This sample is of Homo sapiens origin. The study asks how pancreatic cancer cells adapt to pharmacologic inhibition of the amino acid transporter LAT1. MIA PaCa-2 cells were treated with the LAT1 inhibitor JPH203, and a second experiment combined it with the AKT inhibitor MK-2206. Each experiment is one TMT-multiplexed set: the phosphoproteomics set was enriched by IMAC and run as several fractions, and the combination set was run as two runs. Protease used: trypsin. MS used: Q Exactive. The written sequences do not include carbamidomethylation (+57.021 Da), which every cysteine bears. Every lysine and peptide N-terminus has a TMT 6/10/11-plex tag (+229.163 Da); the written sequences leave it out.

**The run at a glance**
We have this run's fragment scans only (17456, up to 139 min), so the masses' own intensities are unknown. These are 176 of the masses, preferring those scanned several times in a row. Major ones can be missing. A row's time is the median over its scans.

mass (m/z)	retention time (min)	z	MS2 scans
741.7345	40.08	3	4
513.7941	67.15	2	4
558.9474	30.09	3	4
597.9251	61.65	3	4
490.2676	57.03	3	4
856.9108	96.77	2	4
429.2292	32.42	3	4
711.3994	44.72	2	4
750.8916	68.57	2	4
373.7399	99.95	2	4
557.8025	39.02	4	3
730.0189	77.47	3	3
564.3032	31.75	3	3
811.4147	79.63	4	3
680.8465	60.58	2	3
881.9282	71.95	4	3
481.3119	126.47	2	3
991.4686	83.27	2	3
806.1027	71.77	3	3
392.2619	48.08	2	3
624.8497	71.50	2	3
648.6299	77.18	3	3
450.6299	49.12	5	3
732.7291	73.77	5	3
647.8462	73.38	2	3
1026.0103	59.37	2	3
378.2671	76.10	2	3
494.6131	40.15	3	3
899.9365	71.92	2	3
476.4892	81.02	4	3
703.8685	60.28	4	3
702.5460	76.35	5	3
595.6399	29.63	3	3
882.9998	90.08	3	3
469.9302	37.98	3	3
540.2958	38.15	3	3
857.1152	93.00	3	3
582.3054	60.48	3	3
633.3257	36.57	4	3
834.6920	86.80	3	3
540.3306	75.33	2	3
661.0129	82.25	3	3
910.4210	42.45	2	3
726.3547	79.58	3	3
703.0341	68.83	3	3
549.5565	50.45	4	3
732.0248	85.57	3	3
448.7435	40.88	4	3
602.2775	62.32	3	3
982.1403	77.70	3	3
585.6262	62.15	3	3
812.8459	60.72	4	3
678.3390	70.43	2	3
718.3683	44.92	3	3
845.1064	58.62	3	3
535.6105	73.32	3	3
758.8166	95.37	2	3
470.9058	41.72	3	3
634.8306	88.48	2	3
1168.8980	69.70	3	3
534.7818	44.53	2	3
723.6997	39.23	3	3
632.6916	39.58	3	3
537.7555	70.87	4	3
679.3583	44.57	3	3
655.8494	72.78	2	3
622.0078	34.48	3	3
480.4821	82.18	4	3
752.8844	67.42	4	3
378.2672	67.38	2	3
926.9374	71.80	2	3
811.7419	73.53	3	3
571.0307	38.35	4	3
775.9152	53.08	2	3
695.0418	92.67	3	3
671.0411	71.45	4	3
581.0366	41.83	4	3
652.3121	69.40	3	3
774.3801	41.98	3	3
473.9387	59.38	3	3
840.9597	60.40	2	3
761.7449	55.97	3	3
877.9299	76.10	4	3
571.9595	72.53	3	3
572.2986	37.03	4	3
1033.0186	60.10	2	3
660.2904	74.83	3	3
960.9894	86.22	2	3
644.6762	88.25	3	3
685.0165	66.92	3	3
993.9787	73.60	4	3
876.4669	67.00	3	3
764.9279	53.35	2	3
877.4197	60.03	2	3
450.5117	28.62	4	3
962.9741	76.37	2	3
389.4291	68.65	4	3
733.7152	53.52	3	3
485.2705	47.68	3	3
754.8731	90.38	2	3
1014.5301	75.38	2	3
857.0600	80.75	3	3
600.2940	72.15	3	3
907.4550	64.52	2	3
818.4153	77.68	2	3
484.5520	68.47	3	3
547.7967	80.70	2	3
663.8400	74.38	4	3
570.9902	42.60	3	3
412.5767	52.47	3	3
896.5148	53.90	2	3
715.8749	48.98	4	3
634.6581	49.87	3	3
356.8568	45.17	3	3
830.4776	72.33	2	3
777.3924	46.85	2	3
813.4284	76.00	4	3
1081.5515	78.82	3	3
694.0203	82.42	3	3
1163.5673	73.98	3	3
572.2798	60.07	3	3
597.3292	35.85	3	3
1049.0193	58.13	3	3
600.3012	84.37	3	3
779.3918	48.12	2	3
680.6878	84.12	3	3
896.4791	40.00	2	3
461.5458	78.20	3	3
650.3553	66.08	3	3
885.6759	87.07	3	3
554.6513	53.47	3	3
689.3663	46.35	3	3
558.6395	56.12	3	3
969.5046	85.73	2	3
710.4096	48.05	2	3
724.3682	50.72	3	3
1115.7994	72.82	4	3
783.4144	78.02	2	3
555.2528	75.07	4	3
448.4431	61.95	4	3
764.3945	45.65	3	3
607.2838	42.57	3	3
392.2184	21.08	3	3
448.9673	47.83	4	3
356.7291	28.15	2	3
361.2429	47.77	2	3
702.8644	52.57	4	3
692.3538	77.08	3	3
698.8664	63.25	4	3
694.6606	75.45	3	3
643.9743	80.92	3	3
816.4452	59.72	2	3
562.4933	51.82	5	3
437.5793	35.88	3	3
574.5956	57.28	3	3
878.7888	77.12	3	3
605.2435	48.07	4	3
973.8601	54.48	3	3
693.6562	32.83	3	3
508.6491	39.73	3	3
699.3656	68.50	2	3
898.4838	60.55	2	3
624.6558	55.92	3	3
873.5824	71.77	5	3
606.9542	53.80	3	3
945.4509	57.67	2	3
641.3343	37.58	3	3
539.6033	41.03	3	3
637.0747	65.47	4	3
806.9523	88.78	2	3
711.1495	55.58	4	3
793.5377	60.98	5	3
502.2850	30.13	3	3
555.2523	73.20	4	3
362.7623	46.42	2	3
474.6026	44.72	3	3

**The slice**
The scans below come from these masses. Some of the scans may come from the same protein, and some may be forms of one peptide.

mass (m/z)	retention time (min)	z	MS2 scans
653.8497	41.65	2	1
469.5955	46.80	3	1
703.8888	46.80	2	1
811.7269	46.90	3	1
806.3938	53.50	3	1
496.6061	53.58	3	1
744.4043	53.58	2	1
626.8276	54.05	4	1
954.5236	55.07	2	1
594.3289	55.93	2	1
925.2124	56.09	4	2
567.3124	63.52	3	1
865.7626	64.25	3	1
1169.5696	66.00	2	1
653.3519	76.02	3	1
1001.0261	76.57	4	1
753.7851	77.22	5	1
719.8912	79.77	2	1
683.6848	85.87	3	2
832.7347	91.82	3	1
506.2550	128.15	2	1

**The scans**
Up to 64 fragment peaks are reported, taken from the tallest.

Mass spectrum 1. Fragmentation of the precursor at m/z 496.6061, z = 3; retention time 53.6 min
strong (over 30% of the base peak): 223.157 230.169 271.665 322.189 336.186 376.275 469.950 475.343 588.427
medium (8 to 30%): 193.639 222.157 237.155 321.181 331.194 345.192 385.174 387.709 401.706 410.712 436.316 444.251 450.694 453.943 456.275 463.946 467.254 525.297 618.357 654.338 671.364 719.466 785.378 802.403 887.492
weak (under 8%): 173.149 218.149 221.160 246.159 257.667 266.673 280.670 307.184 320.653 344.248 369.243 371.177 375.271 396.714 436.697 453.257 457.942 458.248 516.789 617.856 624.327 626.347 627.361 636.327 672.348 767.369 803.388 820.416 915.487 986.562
Interpreted peaks:
mz,ion
193.639,b1^2+
230.169,whole tag
237.155,b2^2+
271.665,b3-H3PO4^2+
320.653,b3^2+
336.186,b4-H3PO4^2+
376.275,y1
385.174,b4^2+
401.706,b5-H3PO4^2+
450.694,b5^2+
456.275,b2-NH3
458.248,b6-H3PO4^2+
463.946,p-H3PO4^3+
475.343,y2
588.427,y3
671.364,b4-H3PO4
719.466,y4
802.403,b5-H3PO4
915.487,b6-H3PO4
Rank 1: RSS(ph)EMLVK (prob. 0.98)

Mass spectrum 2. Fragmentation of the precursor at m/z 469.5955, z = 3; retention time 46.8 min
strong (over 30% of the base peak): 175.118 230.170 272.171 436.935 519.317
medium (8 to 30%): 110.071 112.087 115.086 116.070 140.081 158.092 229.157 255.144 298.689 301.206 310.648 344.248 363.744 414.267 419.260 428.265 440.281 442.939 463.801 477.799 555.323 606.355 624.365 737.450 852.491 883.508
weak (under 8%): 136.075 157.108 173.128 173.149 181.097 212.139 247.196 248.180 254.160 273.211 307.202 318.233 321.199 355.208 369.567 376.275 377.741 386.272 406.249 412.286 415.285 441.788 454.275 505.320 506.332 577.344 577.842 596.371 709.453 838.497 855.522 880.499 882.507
Interpreted peaks:
mz,ion
112.087,R-NH3 immonium
157.108,y1-H2O
158.092,y1-NH3
175.118,y1
229.157,b2^2+
230.170,whole tag
254.160,y2-H2O
255.144,y2-NH3
272.171,y2
273.211,a1
301.206,b1
321.199,b4^2+
355.208,y3-H3PO4
377.741,b5^2+
419.260,b6-H2O^2+
428.265,b6^2+
436.935,p-H3PO4^3+
440.281,b2-NH3
454.275,y4-H3PO4
477.799,b7^2+
519.317,b8-H3PO4^2+
555.323,y5-H3PO4
624.365,b4-NH3
737.450,b5-NH3
838.497,b6-NH3
852.491,y8-H3PO4
855.522,b6
Rank 1: ARPSLTVT(ph)PR (prob. 0.99)

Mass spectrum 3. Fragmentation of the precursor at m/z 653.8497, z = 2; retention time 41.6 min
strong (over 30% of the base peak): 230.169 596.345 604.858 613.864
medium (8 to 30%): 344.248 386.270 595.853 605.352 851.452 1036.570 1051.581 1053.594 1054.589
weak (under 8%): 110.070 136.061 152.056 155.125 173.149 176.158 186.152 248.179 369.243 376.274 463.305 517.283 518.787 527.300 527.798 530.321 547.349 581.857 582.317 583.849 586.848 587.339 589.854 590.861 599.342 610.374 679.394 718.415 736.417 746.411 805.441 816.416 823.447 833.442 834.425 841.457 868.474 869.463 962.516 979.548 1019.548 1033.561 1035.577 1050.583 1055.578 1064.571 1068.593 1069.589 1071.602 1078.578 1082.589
Interpreted peaks:
mz,ion
230.169,whole tag
376.274,y1
386.270,b1
463.305,y2
530.321,b3
599.342,b4-H3PO4
604.858,p-H3PO4^2+
610.374,y3
679.394,y4-H3PO4
736.417,y5-H3PO4
746.411,b5-H3PO4
823.447,y6-H3PO4
833.442,b6-H3PO4
Rank 1: RSGS(ph)FSK (prob. 0.98)

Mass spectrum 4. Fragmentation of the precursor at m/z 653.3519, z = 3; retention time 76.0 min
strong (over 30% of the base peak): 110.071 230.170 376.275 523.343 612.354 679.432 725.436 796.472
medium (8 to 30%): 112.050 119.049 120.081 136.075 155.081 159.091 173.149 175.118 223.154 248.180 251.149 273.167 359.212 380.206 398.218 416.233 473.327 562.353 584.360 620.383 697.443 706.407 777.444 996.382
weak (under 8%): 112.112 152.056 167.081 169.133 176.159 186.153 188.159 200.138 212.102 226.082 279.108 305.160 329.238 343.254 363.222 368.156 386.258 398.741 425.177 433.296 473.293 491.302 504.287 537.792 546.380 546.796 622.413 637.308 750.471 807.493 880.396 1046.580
Interpreted peaks:
mz,ion
120.081,F immonium
155.081,internal GP
230.170,whole tag
359.212,b1
376.275,y1
398.218,b2-H2O
416.233,b2
523.343,y2
584.360,a4
612.354,b4
622.413,y3
679.432,y4
697.443,a5
725.436,b5
750.471,y5
796.472,b6
807.493,y6
Rank 1: EGPVLATS(ph)SGAGVFK (prob. 0.40) or EGPVLAT(ph)SSGAGVFK (prob. 0.30) or EGPVLATSS(ph)GAGVFK (prob. 0.25)
The site of the modification is ambiguous.

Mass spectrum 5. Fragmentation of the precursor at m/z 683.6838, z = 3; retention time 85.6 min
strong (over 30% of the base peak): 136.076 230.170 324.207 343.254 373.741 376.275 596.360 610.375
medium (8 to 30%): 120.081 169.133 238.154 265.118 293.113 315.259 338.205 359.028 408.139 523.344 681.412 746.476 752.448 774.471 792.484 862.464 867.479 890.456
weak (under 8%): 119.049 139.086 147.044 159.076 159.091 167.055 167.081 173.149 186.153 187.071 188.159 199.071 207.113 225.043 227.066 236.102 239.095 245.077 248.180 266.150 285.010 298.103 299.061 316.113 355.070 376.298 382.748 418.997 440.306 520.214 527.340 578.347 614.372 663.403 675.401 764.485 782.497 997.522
Interpreted peaks:
mz,ion
120.081,F immonium
136.076,Y immonium
159.076,internal AS
187.071,internal DA
227.066,internal ED-H2O
230.170,whole tag
245.077,internal ED
265.118,internal YE-CO
293.113,internal YE
298.103,internal EDA-H2O
315.259,a1
316.113,internal EDA
343.254,b1
376.275,y1
408.139,internal YED
440.306,b2
523.344,y2
527.340,b3
596.360,b4-H3PO4
610.375,y3
663.403,y4-H2O
681.412,y4
752.448,y5
792.484,b6-H3PO4
862.464,a6
867.479,y6
890.456,b6
Rank 1: LPSS(ph)PVYEDAASFK (prob. 0.98)

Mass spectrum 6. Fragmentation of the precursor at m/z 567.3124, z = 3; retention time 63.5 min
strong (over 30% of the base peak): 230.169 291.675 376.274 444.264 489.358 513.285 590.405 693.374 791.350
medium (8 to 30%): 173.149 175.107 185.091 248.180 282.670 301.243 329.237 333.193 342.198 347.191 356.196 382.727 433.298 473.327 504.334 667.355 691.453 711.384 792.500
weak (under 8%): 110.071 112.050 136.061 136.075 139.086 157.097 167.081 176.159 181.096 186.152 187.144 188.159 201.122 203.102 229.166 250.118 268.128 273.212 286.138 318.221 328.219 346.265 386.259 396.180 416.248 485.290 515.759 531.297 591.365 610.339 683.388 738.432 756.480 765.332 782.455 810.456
Interpreted peaks:
mz,ion
175.107,internal TT-CO
185.091,internal TT-H2O
201.122,internal TV
203.102,internal TT
230.169,whole tag
301.243,a1
329.237,b1
376.274,y1
444.264,b2
489.358,y2
513.285,b3-H3PO4
590.405,y3
610.339,b4-H3PO4
691.453,y4
711.384,b5-H3PO4
791.350,b5-H2O
792.500,y5
810.456,b6-H3PO4
Rank 1: VDS(ph)PTVTTTLK (prob. 0.95)

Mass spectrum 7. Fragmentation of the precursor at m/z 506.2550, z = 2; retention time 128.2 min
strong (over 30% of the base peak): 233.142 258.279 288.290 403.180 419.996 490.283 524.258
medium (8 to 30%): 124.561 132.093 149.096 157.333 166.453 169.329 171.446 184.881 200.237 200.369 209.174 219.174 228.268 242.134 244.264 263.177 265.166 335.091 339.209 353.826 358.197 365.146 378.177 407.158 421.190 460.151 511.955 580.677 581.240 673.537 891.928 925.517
Interpreted peaks: no assignments
Rank 1: unknown

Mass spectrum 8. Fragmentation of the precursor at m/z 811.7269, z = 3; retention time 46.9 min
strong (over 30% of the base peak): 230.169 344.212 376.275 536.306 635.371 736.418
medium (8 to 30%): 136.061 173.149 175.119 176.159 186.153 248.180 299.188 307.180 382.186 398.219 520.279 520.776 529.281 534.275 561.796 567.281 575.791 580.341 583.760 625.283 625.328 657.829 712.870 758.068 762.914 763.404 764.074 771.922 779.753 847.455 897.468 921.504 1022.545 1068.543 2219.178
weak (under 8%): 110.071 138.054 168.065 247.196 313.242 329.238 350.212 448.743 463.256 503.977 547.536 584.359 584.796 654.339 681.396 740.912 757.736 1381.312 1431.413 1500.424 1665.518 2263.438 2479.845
Interpreted peaks:
mz,ion
230.169,whole tag
299.188,b3^2+
344.212,b1
376.275,y1
398.219,b5-H3PO4^2+
448.743,b6-H3PO4^2+
534.275,b8-H3PO4^2+
536.306,y2
580.341,b3-NH3
635.371,y3
736.418,y4
847.455,y5-NH3
921.504,y6
1022.545,y7
Rank 1: NPRES(ph)TGNM(ox)VTGQTVCK (prob. 0.95)

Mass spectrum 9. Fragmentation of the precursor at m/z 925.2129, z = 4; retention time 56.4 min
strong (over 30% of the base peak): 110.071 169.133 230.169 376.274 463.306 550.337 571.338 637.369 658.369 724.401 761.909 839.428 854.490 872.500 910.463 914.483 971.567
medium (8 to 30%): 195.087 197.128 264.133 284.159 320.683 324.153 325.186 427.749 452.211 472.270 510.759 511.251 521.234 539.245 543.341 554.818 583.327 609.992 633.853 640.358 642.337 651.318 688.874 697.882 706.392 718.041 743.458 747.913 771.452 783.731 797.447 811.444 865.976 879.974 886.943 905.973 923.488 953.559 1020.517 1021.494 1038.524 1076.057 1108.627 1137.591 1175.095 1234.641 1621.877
Interpreted peaks:
mz,ion
110.071,H immonium
169.133,internal PV-CO
195.087,internal HG
197.128,internal PV
230.169,whole tag
324.153,internal PPE
325.186,internal PVQ
376.274,y1
452.211,internal PPEQ
463.306,y2
472.270,b3
510.759,y8-H2O^2+
511.251,y8-NH3^2+
543.341,a4
550.337,y3
554.818,b9^2+
571.338,b4
583.327,b10^2+
633.853,b11^2+
637.369,y4
640.358,b5-H2O
658.369,b5
688.874,b12-H2O^2+
697.882,b12^2+
706.392,y5-H2O
724.401,y5
743.458,a6
761.909,b13^2+
771.452,b6
811.444,b14^2+
839.428,y6
854.490,b7-H2O
872.500,b7
879.974,b15^2+
910.463,y7
914.483,b16-H2O^2+
923.488,b16^2+
953.559,b8-H2O
971.567,b8
1020.517,y8-H2O
1021.494,y8-NH3
1038.524,y8
1076.057,b19-H2O^2+
1108.627,b9
1137.591,y9
1234.641,y10
1621.877,b14
Rank 1: GGQVSLTVHGTQQVHSPPEQS(ph)PVQAN(deam)SSSSK (prob. 0.90)

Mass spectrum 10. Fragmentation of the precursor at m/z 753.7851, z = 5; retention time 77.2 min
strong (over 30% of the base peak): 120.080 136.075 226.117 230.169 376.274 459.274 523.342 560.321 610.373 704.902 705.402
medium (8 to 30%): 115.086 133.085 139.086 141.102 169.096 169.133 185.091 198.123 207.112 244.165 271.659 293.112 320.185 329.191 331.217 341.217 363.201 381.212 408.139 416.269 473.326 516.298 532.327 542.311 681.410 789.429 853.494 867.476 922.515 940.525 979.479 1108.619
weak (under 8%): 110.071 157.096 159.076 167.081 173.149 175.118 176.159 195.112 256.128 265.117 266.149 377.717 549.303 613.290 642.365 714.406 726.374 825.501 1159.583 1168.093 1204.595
Relative to scan 5, this peptide measures about 1715.86 Da heavier. Recurring here: that scan's y1, y2, y3, y4 and y6.
Interpreted peaks:
mz,ion
120.080,F immonium
136.075,Y immonium
141.102,internal PA-CO
157.096,internal SP-CO
159.076,internal AS
167.081,internal SP-H2O
169.096,internal PA
185.091,internal SP
195.112,internal PP
198.123,internal PQ-CO
226.117,internal PQ
230.169,whole tag
256.128,internal SPA
265.117,internal YE-CO
266.149,internal PAP
293.112,internal YE
331.217,b1
376.274,y1
381.212,internal PPVS
408.139,internal YED
459.274,b2
523.342,y2
532.327,a3
542.311,b3-H2O
549.303,internal PPVSPA
560.321,b3
610.373,y3
613.290,internal PTEER
681.410,y4
726.374,internal PTEERL
825.501,a6
853.494,b6
867.476,y6
922.515,b7-H2O
940.525,b7
1108.619,b9
1159.583,y8
Rank 1: TQTPPVSPAPQPTEERLPSS(ph)PVYEDAASFK (prob. 0.60) or TQTPPVSPAPQPTEERLPS(ph)SPVYEDAASFK (prob. 0.15) or TQTPPVSPAPQPT(ph)EERLPSSPVYEDAASFK (prob. 0.10)
The site of the modification is ambiguous.

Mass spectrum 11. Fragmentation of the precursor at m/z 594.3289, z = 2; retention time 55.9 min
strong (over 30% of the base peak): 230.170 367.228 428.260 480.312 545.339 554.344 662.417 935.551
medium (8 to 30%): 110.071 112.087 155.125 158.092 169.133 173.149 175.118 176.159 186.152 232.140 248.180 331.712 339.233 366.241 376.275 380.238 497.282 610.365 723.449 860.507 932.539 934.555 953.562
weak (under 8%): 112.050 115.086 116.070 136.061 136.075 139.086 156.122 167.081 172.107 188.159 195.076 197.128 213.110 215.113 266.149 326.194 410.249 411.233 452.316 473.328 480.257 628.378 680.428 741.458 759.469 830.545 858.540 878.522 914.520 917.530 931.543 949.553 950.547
Interpreted peaks:
mz,ion
110.071,H immonium
112.087,R-NH3 immonium
158.092,y1-NH3
169.133,internal PV-CO
175.118,y1
197.128,internal PV
215.113,y2-NH3
230.170,whole tag
232.140,y2
331.712,b4-H3PO4^2+
339.233,a1
367.228,b1
380.238,b5-H3PO4^2+
410.249,y4-H2O
411.233,y4-NH3
428.260,y4
452.316,a2
480.312,b2
497.282,y5-H3PO4
545.339,p-H3PO4^2+
610.365,y6-H3PO4
662.417,b4-H3PO4
723.449,y7-H3PO4
759.469,b5-H3PO4
858.540,b6-H3PO4
Rank 1: HLLS(ph)PVGR (prob. 0.99)

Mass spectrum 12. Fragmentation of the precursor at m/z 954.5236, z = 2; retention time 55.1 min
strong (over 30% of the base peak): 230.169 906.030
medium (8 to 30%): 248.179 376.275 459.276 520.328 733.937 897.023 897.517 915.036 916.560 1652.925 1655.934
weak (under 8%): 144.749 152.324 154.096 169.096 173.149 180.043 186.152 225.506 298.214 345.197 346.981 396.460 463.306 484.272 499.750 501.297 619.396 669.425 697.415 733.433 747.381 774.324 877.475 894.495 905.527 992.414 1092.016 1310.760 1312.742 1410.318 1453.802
Interpreted peaks:
mz,ion
230.169,whole tag
345.197,b1
376.275,y1
463.306,y2
484.272,b2-NH3
501.297,b2
520.328,y3
619.396,y4
669.425,a4
697.415,b4
733.433,y12-H3PO4^2+
894.495,b6-H3PO4
905.527,p-H3PO4^2+
916.560,y7
Rank 1: DRPVS(ph)QPSLVGSK (prob. 0.98)

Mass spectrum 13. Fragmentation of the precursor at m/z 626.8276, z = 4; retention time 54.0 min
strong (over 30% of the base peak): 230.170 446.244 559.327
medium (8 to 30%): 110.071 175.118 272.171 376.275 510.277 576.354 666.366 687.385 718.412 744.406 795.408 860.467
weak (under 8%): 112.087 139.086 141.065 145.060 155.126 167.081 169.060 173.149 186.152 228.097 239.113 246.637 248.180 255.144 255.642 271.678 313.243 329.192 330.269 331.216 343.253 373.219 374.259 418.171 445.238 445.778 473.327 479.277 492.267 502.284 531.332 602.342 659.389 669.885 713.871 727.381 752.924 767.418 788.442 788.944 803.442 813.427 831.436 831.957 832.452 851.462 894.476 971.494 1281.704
Interpreted peaks:
mz,ion
110.071,H immonium
112.087,R-NH3 immonium
145.060,internal GS
175.118,y1
230.170,whole tag
239.113,internal HT
246.637,y4-H2O^2+
255.144,y2-NH3
255.642,y4^2+
272.171,y2
331.216,b1
373.219,y3
446.244,b2
479.277,y11^3+
492.267,y4-H2O
510.277,y4
531.332,a3
559.327,b3
659.389,a4
666.366,y6
669.885,y10^2+
687.385,b4
718.412,y11^2+
727.381,b5-NH3
744.406,b5
752.924,y12-H3PO4^2+
788.442,y13-H3PO4^2+
788.944,y13-H3PO4^2+ 13C
795.408,y7
803.442,a6
813.427,b6-H2O
831.436,b6
831.957,y14-H3PO4^2+
832.452,y14-H3PO4^2+ 13C
860.467,y15-H3PO4^2+
894.476,y8
971.494,b8-H3PO4
Rank 1: TDLQGSAS(ph)PSKVEGVHTPR (prob. 0.99)

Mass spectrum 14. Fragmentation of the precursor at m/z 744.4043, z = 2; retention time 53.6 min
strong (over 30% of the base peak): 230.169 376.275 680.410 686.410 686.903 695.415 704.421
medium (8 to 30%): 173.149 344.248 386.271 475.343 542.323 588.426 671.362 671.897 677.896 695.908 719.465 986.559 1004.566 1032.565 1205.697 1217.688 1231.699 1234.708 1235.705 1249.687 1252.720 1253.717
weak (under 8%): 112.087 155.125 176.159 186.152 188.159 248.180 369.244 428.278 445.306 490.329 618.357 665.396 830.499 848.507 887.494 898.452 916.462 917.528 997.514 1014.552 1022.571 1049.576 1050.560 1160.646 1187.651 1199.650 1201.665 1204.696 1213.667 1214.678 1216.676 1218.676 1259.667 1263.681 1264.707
The same neutral mass as scan 1, in a different charge state and at about the same time. The peaks in common include scan 1's y1, y2, y3 and y4.
Interpreted peaks:
mz,ion
112.087,R-NH3 immonium
230.169,whole tag
376.275,y1
386.271,b1
445.306,a2
475.343,y2
542.323,b3-H3PO4
588.426,y3
671.362,b4-H3PO4
695.415,p-H3PO4^2+
719.465,y4
830.499,y5-H2O
848.507,y5
917.528,y6-H3PO4
1004.566,y7-H3PO4
1014.552,b7-H3PO4
Rank 1: RSS(ph)EMLVK (prob. 0.95)

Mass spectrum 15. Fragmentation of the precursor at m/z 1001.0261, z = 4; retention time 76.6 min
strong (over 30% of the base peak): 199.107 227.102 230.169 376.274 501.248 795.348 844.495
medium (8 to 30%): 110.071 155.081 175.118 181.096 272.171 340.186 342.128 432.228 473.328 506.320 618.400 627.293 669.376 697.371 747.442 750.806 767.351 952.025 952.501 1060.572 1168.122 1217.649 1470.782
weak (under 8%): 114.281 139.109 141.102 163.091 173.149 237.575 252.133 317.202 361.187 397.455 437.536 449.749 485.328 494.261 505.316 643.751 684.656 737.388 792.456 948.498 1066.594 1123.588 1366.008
Interpreted peaks:
mz,ion
230.169,whole tag
317.202,b1
340.186,internal PEL
342.128,internal DPE
376.274,y1
432.228,b2
501.248,b3-H3PO4
505.316,y2
618.400,y3
627.293,internal PELATD
697.371,b5-H3PO4
747.442,y4
767.351,a5
795.348,b5
844.495,y5
1060.572,y7
1470.782,y11
Rank 1: SDS(ph)PVPTAPTSGGPKPSTASAVPELATDPELEK (prob. 0.90)

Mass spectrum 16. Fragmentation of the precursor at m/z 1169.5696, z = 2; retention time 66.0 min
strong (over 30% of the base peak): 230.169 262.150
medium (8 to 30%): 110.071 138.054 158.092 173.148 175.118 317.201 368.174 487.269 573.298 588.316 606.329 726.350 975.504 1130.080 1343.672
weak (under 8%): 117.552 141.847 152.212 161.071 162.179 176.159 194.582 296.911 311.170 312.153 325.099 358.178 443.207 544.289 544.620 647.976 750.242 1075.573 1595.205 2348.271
Interpreted peaks:
mz,ion
110.071,H immonium
158.092,y1-NH3
175.118,y1
230.169,whole tag
262.150,y2
311.170,internal PNV
312.153,internal PVD
317.201,b1
368.174,internal VHM
487.269,b3-H2O
573.298,y5
588.316,b4-H3PO4
975.504,y9
Rank 1: STST(ph)PNVHMVSTTLPVDSR (prob. 0.35) or STS(ph)TPNVHMVSTTLPVDSR (prob. 0.30) or STSTPNVHMVS(ph)TTLPVDSR (prob. 0.10) or ST(ph)STPNVHMVSTTLPVDSR (prob. 0.05)
The site of the modification is ambiguous.

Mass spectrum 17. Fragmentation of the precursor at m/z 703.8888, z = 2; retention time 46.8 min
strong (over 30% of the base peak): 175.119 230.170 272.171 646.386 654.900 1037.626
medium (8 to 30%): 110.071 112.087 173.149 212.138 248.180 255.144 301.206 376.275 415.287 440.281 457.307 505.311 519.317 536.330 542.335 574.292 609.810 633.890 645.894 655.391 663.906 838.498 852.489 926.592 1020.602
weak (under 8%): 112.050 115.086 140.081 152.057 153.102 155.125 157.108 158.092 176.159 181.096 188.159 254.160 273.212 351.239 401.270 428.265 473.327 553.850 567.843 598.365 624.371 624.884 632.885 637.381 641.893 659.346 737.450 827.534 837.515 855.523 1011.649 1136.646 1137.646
Same neutral mass as scan 2, in a different charge state and at about the same time. Recurring here: that scan's b1, b6, b6^2+, y1 and y2.
Interpreted peaks:
mz,ion
112.087,R-NH3 immonium
157.108,y1-H2O
158.092,y1-NH3
175.119,y1
230.170,whole tag
254.160,y2-H2O
255.144,y2-NH3
272.171,y2
273.212,a1
301.206,b1
428.265,b6^2+
440.281,b2-NH3
457.307,b2
519.317,b8-H3PO4^2+
567.843,b9-H3PO4^2+
624.371,b4-NH3
654.900,p-H3PO4^2+
737.450,b5-NH3
827.534,a6
837.515,b6-H2O
838.498,b6-NH3
852.489,y8-H3PO4
855.523,b6
1037.626,b8-H3PO4
Rank 1: ARPSLTVT(ph)PR (prob. 0.99)

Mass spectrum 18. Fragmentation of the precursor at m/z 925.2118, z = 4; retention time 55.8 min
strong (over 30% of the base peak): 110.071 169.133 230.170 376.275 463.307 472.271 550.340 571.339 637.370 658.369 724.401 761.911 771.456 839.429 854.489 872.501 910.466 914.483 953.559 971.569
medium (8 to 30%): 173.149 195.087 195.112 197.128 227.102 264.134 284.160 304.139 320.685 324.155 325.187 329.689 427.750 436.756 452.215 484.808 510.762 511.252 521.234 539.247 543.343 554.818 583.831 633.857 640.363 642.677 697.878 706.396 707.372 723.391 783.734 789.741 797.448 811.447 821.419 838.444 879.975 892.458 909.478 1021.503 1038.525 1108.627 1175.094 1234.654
Same precursor as scan 9. The peaks in common include that scan's y2, y3, y4, y5, y6, y7, y8 and y10.
Interpreted peaks:
mz,ion
110.071,H immonium
169.133,internal PV-CO
195.087,internal HG
195.112,internal PP
197.128,internal PV
227.102,internal PE
230.170,whole tag
324.155,internal PPE
325.187,internal PVQ
376.275,y1
452.215,internal PPEQ
463.307,y2
472.271,b3
510.762,y8-H2O^2+
511.252,y8-NH3^2+
543.343,a4
550.340,y3
554.818,b9^2+
571.339,b4
633.857,b11^2+
637.370,y4
640.363,b5-H2O
658.369,b5
697.878,b12^2+
706.396,y5-H2O
707.372,y5-NH3
724.401,y5
761.911,b13^2+
771.456,b6
811.447,b14^2+
821.419,y6-H2O
839.429,y6
854.489,b7-H2O
872.501,b7
879.975,b15^2+
892.458,y7-H2O
910.466,y7
914.483,b16-H2O^2+
953.559,b8-H2O
971.569,b8
1021.503,y8-NH3
1038.525,y8
1108.627,b9
1234.654,y10
Rank 1: GGQVSLTVHGTQQVHSPPEQS(ph)PVQAN(deam)SSSSK (prob. 0.90)

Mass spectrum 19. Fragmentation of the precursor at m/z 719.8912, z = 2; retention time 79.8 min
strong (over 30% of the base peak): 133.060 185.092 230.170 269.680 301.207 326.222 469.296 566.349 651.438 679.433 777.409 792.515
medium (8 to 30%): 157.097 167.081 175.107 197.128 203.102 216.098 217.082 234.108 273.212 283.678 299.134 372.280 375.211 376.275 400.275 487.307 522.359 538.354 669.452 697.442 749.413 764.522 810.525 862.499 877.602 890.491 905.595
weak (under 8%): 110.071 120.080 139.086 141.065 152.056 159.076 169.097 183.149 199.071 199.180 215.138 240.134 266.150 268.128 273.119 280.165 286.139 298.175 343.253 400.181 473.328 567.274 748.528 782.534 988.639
Interpreted peaks:
mz,ion
133.060,y1
175.107,internal TT-CO
185.092,internal TT-H2O
197.128,internal LT-H2O
203.102,internal TT
215.138,internal LT
216.098,y2-H2O
217.082,y2-NH3
230.170,whole tag
234.108,y2
273.212,a1
301.207,b1
372.280,a2
400.275,b2
469.296,b3-H3PO4
566.349,b4-H3PO4
567.274,b3
679.433,b5-H3PO4
749.413,a5
777.409,b5
792.515,b6-H3PO4
862.499,a6
890.491,b6
905.595,b7-H3PO4
Rank 1: AVS(ph)PLLLTTTN (prob. 0.99)

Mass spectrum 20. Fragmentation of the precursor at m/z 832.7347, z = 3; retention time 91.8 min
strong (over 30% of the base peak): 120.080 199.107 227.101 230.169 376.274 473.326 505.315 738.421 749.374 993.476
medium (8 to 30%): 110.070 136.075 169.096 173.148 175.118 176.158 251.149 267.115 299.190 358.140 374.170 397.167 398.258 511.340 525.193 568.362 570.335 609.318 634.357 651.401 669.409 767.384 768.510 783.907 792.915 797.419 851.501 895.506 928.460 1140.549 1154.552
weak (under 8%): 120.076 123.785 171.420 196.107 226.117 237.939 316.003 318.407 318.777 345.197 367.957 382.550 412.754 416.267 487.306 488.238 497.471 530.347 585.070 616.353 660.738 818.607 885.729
Interpreted peaks:
mz,ion
120.080,F immonium
136.075,Y immonium
169.096,internal AP
199.107,internal TP
227.101,internal PE
230.169,whole tag
358.140,internal PEM
374.170,internal PEF
376.274,y1
397.167,b1
398.258,b2-H3PO4
487.306,y2-H2O
505.315,y2
511.340,b3-H3PO4
568.362,b4-H3PO4
609.318,b3
616.353,y3-H2O
634.357,y3
669.409,b5-H3PO4
749.374,b5-H2O
767.384,b5
797.419,y4
895.506,b7-H3PO4
928.460,y5
993.476,b7
1140.549,b8
1154.552,y7
Rank 1: S(ph)VIGTPEFMAPEMYEEK (prob. 0.99)

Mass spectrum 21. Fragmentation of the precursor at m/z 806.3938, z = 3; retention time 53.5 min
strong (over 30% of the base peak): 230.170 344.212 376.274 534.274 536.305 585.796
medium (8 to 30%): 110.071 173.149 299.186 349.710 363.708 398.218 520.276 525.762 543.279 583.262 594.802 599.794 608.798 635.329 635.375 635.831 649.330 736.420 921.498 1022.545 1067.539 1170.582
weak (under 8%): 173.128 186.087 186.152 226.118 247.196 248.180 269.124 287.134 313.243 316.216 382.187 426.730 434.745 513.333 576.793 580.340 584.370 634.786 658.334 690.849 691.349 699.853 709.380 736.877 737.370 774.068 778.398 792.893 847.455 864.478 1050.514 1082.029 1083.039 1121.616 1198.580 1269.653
Relative to scan 8, this peptide measures about 16.00 Da lighter. Shared peaks include that scan's b1, b3^2+, y1, y2, y3, y4, y6 and y7.
Interpreted peaks:
mz,ion
186.087,internal GQ
230.170,whole tag
269.124,internal TGQ-H2O
287.134,internal TGQ
299.186,b3^2+
316.216,a1
344.212,b1
363.708,b4^2+
376.274,y1
398.218,b5-H3PO4^2+
534.274,b8-H3PO4^2+
536.305,y2
580.340,b3-NH3
583.262,b8^2+
599.794,b9-H3PO4^2+
635.375,y3
649.330,b10-H3PO4^2+
699.853,b11-H3PO4^2+
709.380,b4-NH3
736.420,y4
847.455,y5-NH3
864.478,y5
921.498,y6
1022.545,y7
1067.539,b8-H3PO4
1121.616,y8
1198.580,b9-H3PO4
Rank 1: NPRES(ph)TGNMVTGQTVCK (prob. 0.95)

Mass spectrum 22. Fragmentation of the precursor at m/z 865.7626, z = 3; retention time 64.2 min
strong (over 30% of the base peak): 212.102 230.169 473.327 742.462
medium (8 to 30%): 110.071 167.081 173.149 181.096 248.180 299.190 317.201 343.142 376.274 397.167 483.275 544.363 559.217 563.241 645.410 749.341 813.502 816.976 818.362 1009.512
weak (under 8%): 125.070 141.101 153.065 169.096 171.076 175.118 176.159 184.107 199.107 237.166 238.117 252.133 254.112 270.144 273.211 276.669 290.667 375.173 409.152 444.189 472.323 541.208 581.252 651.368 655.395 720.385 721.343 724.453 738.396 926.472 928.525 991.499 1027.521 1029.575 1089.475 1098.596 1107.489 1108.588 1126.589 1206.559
Interpreted peaks:
mz,ion
141.101,internal PA-CO
169.096,internal PA
181.096,internal PT-H2O
184.107,internal PN-CO
199.107,internal PT
212.102,internal PN
230.169,whole tag
237.166,y2^2+
252.133,internal APT-H2O
270.144,internal APT
343.142,internal PNM
376.274,y1
397.167,b1
444.189,internal PNMT
473.327,y2
483.275,b3-H3PO4
544.363,y3
559.217,internal PNMTD
563.241,b3-H2O
581.252,b3
645.410,y4
651.368,b5-H3PO4
721.343,a5
724.453,y5-H2O
738.396,b6-H3PO4
742.462,y5
749.341,b5
813.502,y6
818.362,b6-H2O
926.472,b8-H3PO4
928.525,y7
1027.521,b9-H3PO4
1029.575,y8
1107.489,b9-H2O
1126.589,b10-H3PO4
1206.559,b10-H2O
Rank 1: S(ph)PSPASTSTVPNMTDAPTAPK (prob. 0.90) or SPS(ph)PASTSTVPNMTDAPTAPK (prob. 0.05)
The site of the modification is ambiguous.

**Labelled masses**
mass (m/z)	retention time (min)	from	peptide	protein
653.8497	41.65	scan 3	RSGS(ph)FSK	KLC1 (or a close relative)
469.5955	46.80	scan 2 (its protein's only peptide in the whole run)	ARPSLTVT(ph)PR	HASPIN (rests on one peptide)
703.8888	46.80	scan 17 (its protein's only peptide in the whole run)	ARPSLTVT(ph)PR	HASPIN (rests on one peptide)
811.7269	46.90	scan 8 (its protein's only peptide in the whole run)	NPRES(ph)TGNM(ox)VTGQTVCK	NCAPD2 (rests on one peptide)
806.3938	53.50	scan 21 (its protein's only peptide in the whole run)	NPRES(ph)TGNMVTGQTVCK	NCAPD2 (rests on one peptide)
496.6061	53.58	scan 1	RSS(ph)EMLVK	KLC2
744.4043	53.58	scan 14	RSS(ph)EMLVK	KLC2
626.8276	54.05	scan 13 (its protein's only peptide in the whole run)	TDLQGSAS(ph)PSKVEGVHTPR	PACS1 (rests on one peptide)
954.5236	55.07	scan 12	DRPVS(ph)QPSLVGSK	WNK1
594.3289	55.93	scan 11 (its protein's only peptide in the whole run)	HLLS(ph)PVGR	SMPD4 (rests on one peptide)
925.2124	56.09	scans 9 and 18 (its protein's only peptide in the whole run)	GGQVSLTVHGTQQVHSPPEQS(ph)PVQAN(deam)SSSSK	RFX1 (rests on one peptide)
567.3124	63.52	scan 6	VDS(ph)PTVTTTLK	KLC1 (or a close relative)
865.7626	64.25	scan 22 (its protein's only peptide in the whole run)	S(ph)PSPASTSTVPNMTDAPTAPK (site uncertain)	ICE2 (rests on one peptide)
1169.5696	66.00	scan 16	STST(ph)PNVHMVSTTLPVDSR (only a guess)	RAF1, if the peptide is right
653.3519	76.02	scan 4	EGPVLATS(ph)SGAGVFK (site uncertain)	WNK1
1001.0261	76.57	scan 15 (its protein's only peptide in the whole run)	SDS(ph)PVPTAPTSGGPKPSTASAVPELATDPELEK	METTL3 (rests on one peptide)
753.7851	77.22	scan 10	TQTPPVSPAPQPTEERLPSS(ph)PVYEDAASFK (site uncertain)	CTTN
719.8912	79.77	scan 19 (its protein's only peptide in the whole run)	AVS(ph)PLLLTTTN	EIF2AK2 (rests on one peptide)
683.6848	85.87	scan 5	LPSS(ph)PVYEDAASFK	CTTN
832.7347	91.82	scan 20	S(ph)VIGTPEFMAPEMYEEK	WNK1 (or a close relative)
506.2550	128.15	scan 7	not assigned	-

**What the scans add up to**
- Scans 3 and 6: 2 peptides of Isoform J of Kinesin light chain 1 (KLC1, Q07866-4). These scans cover residues 458-468 and 558-564 of its 637 residues. Each could also come from a close relative.
- Scans 4, 12 and 20: 3 peptides of Serine/threonine-protein kinase WNK1 (WNK1, Q9H4A3). These scans cover residues 163-175, 382-398 and 1842-1856 of its 2382 residues. 1 of the peptides could also come from a close relative.
- Scans 5 and 10: 2 peptides of Src substrate cortactin (CTTN, Q14247). These scans cover residues 399-428 of its 550 residues.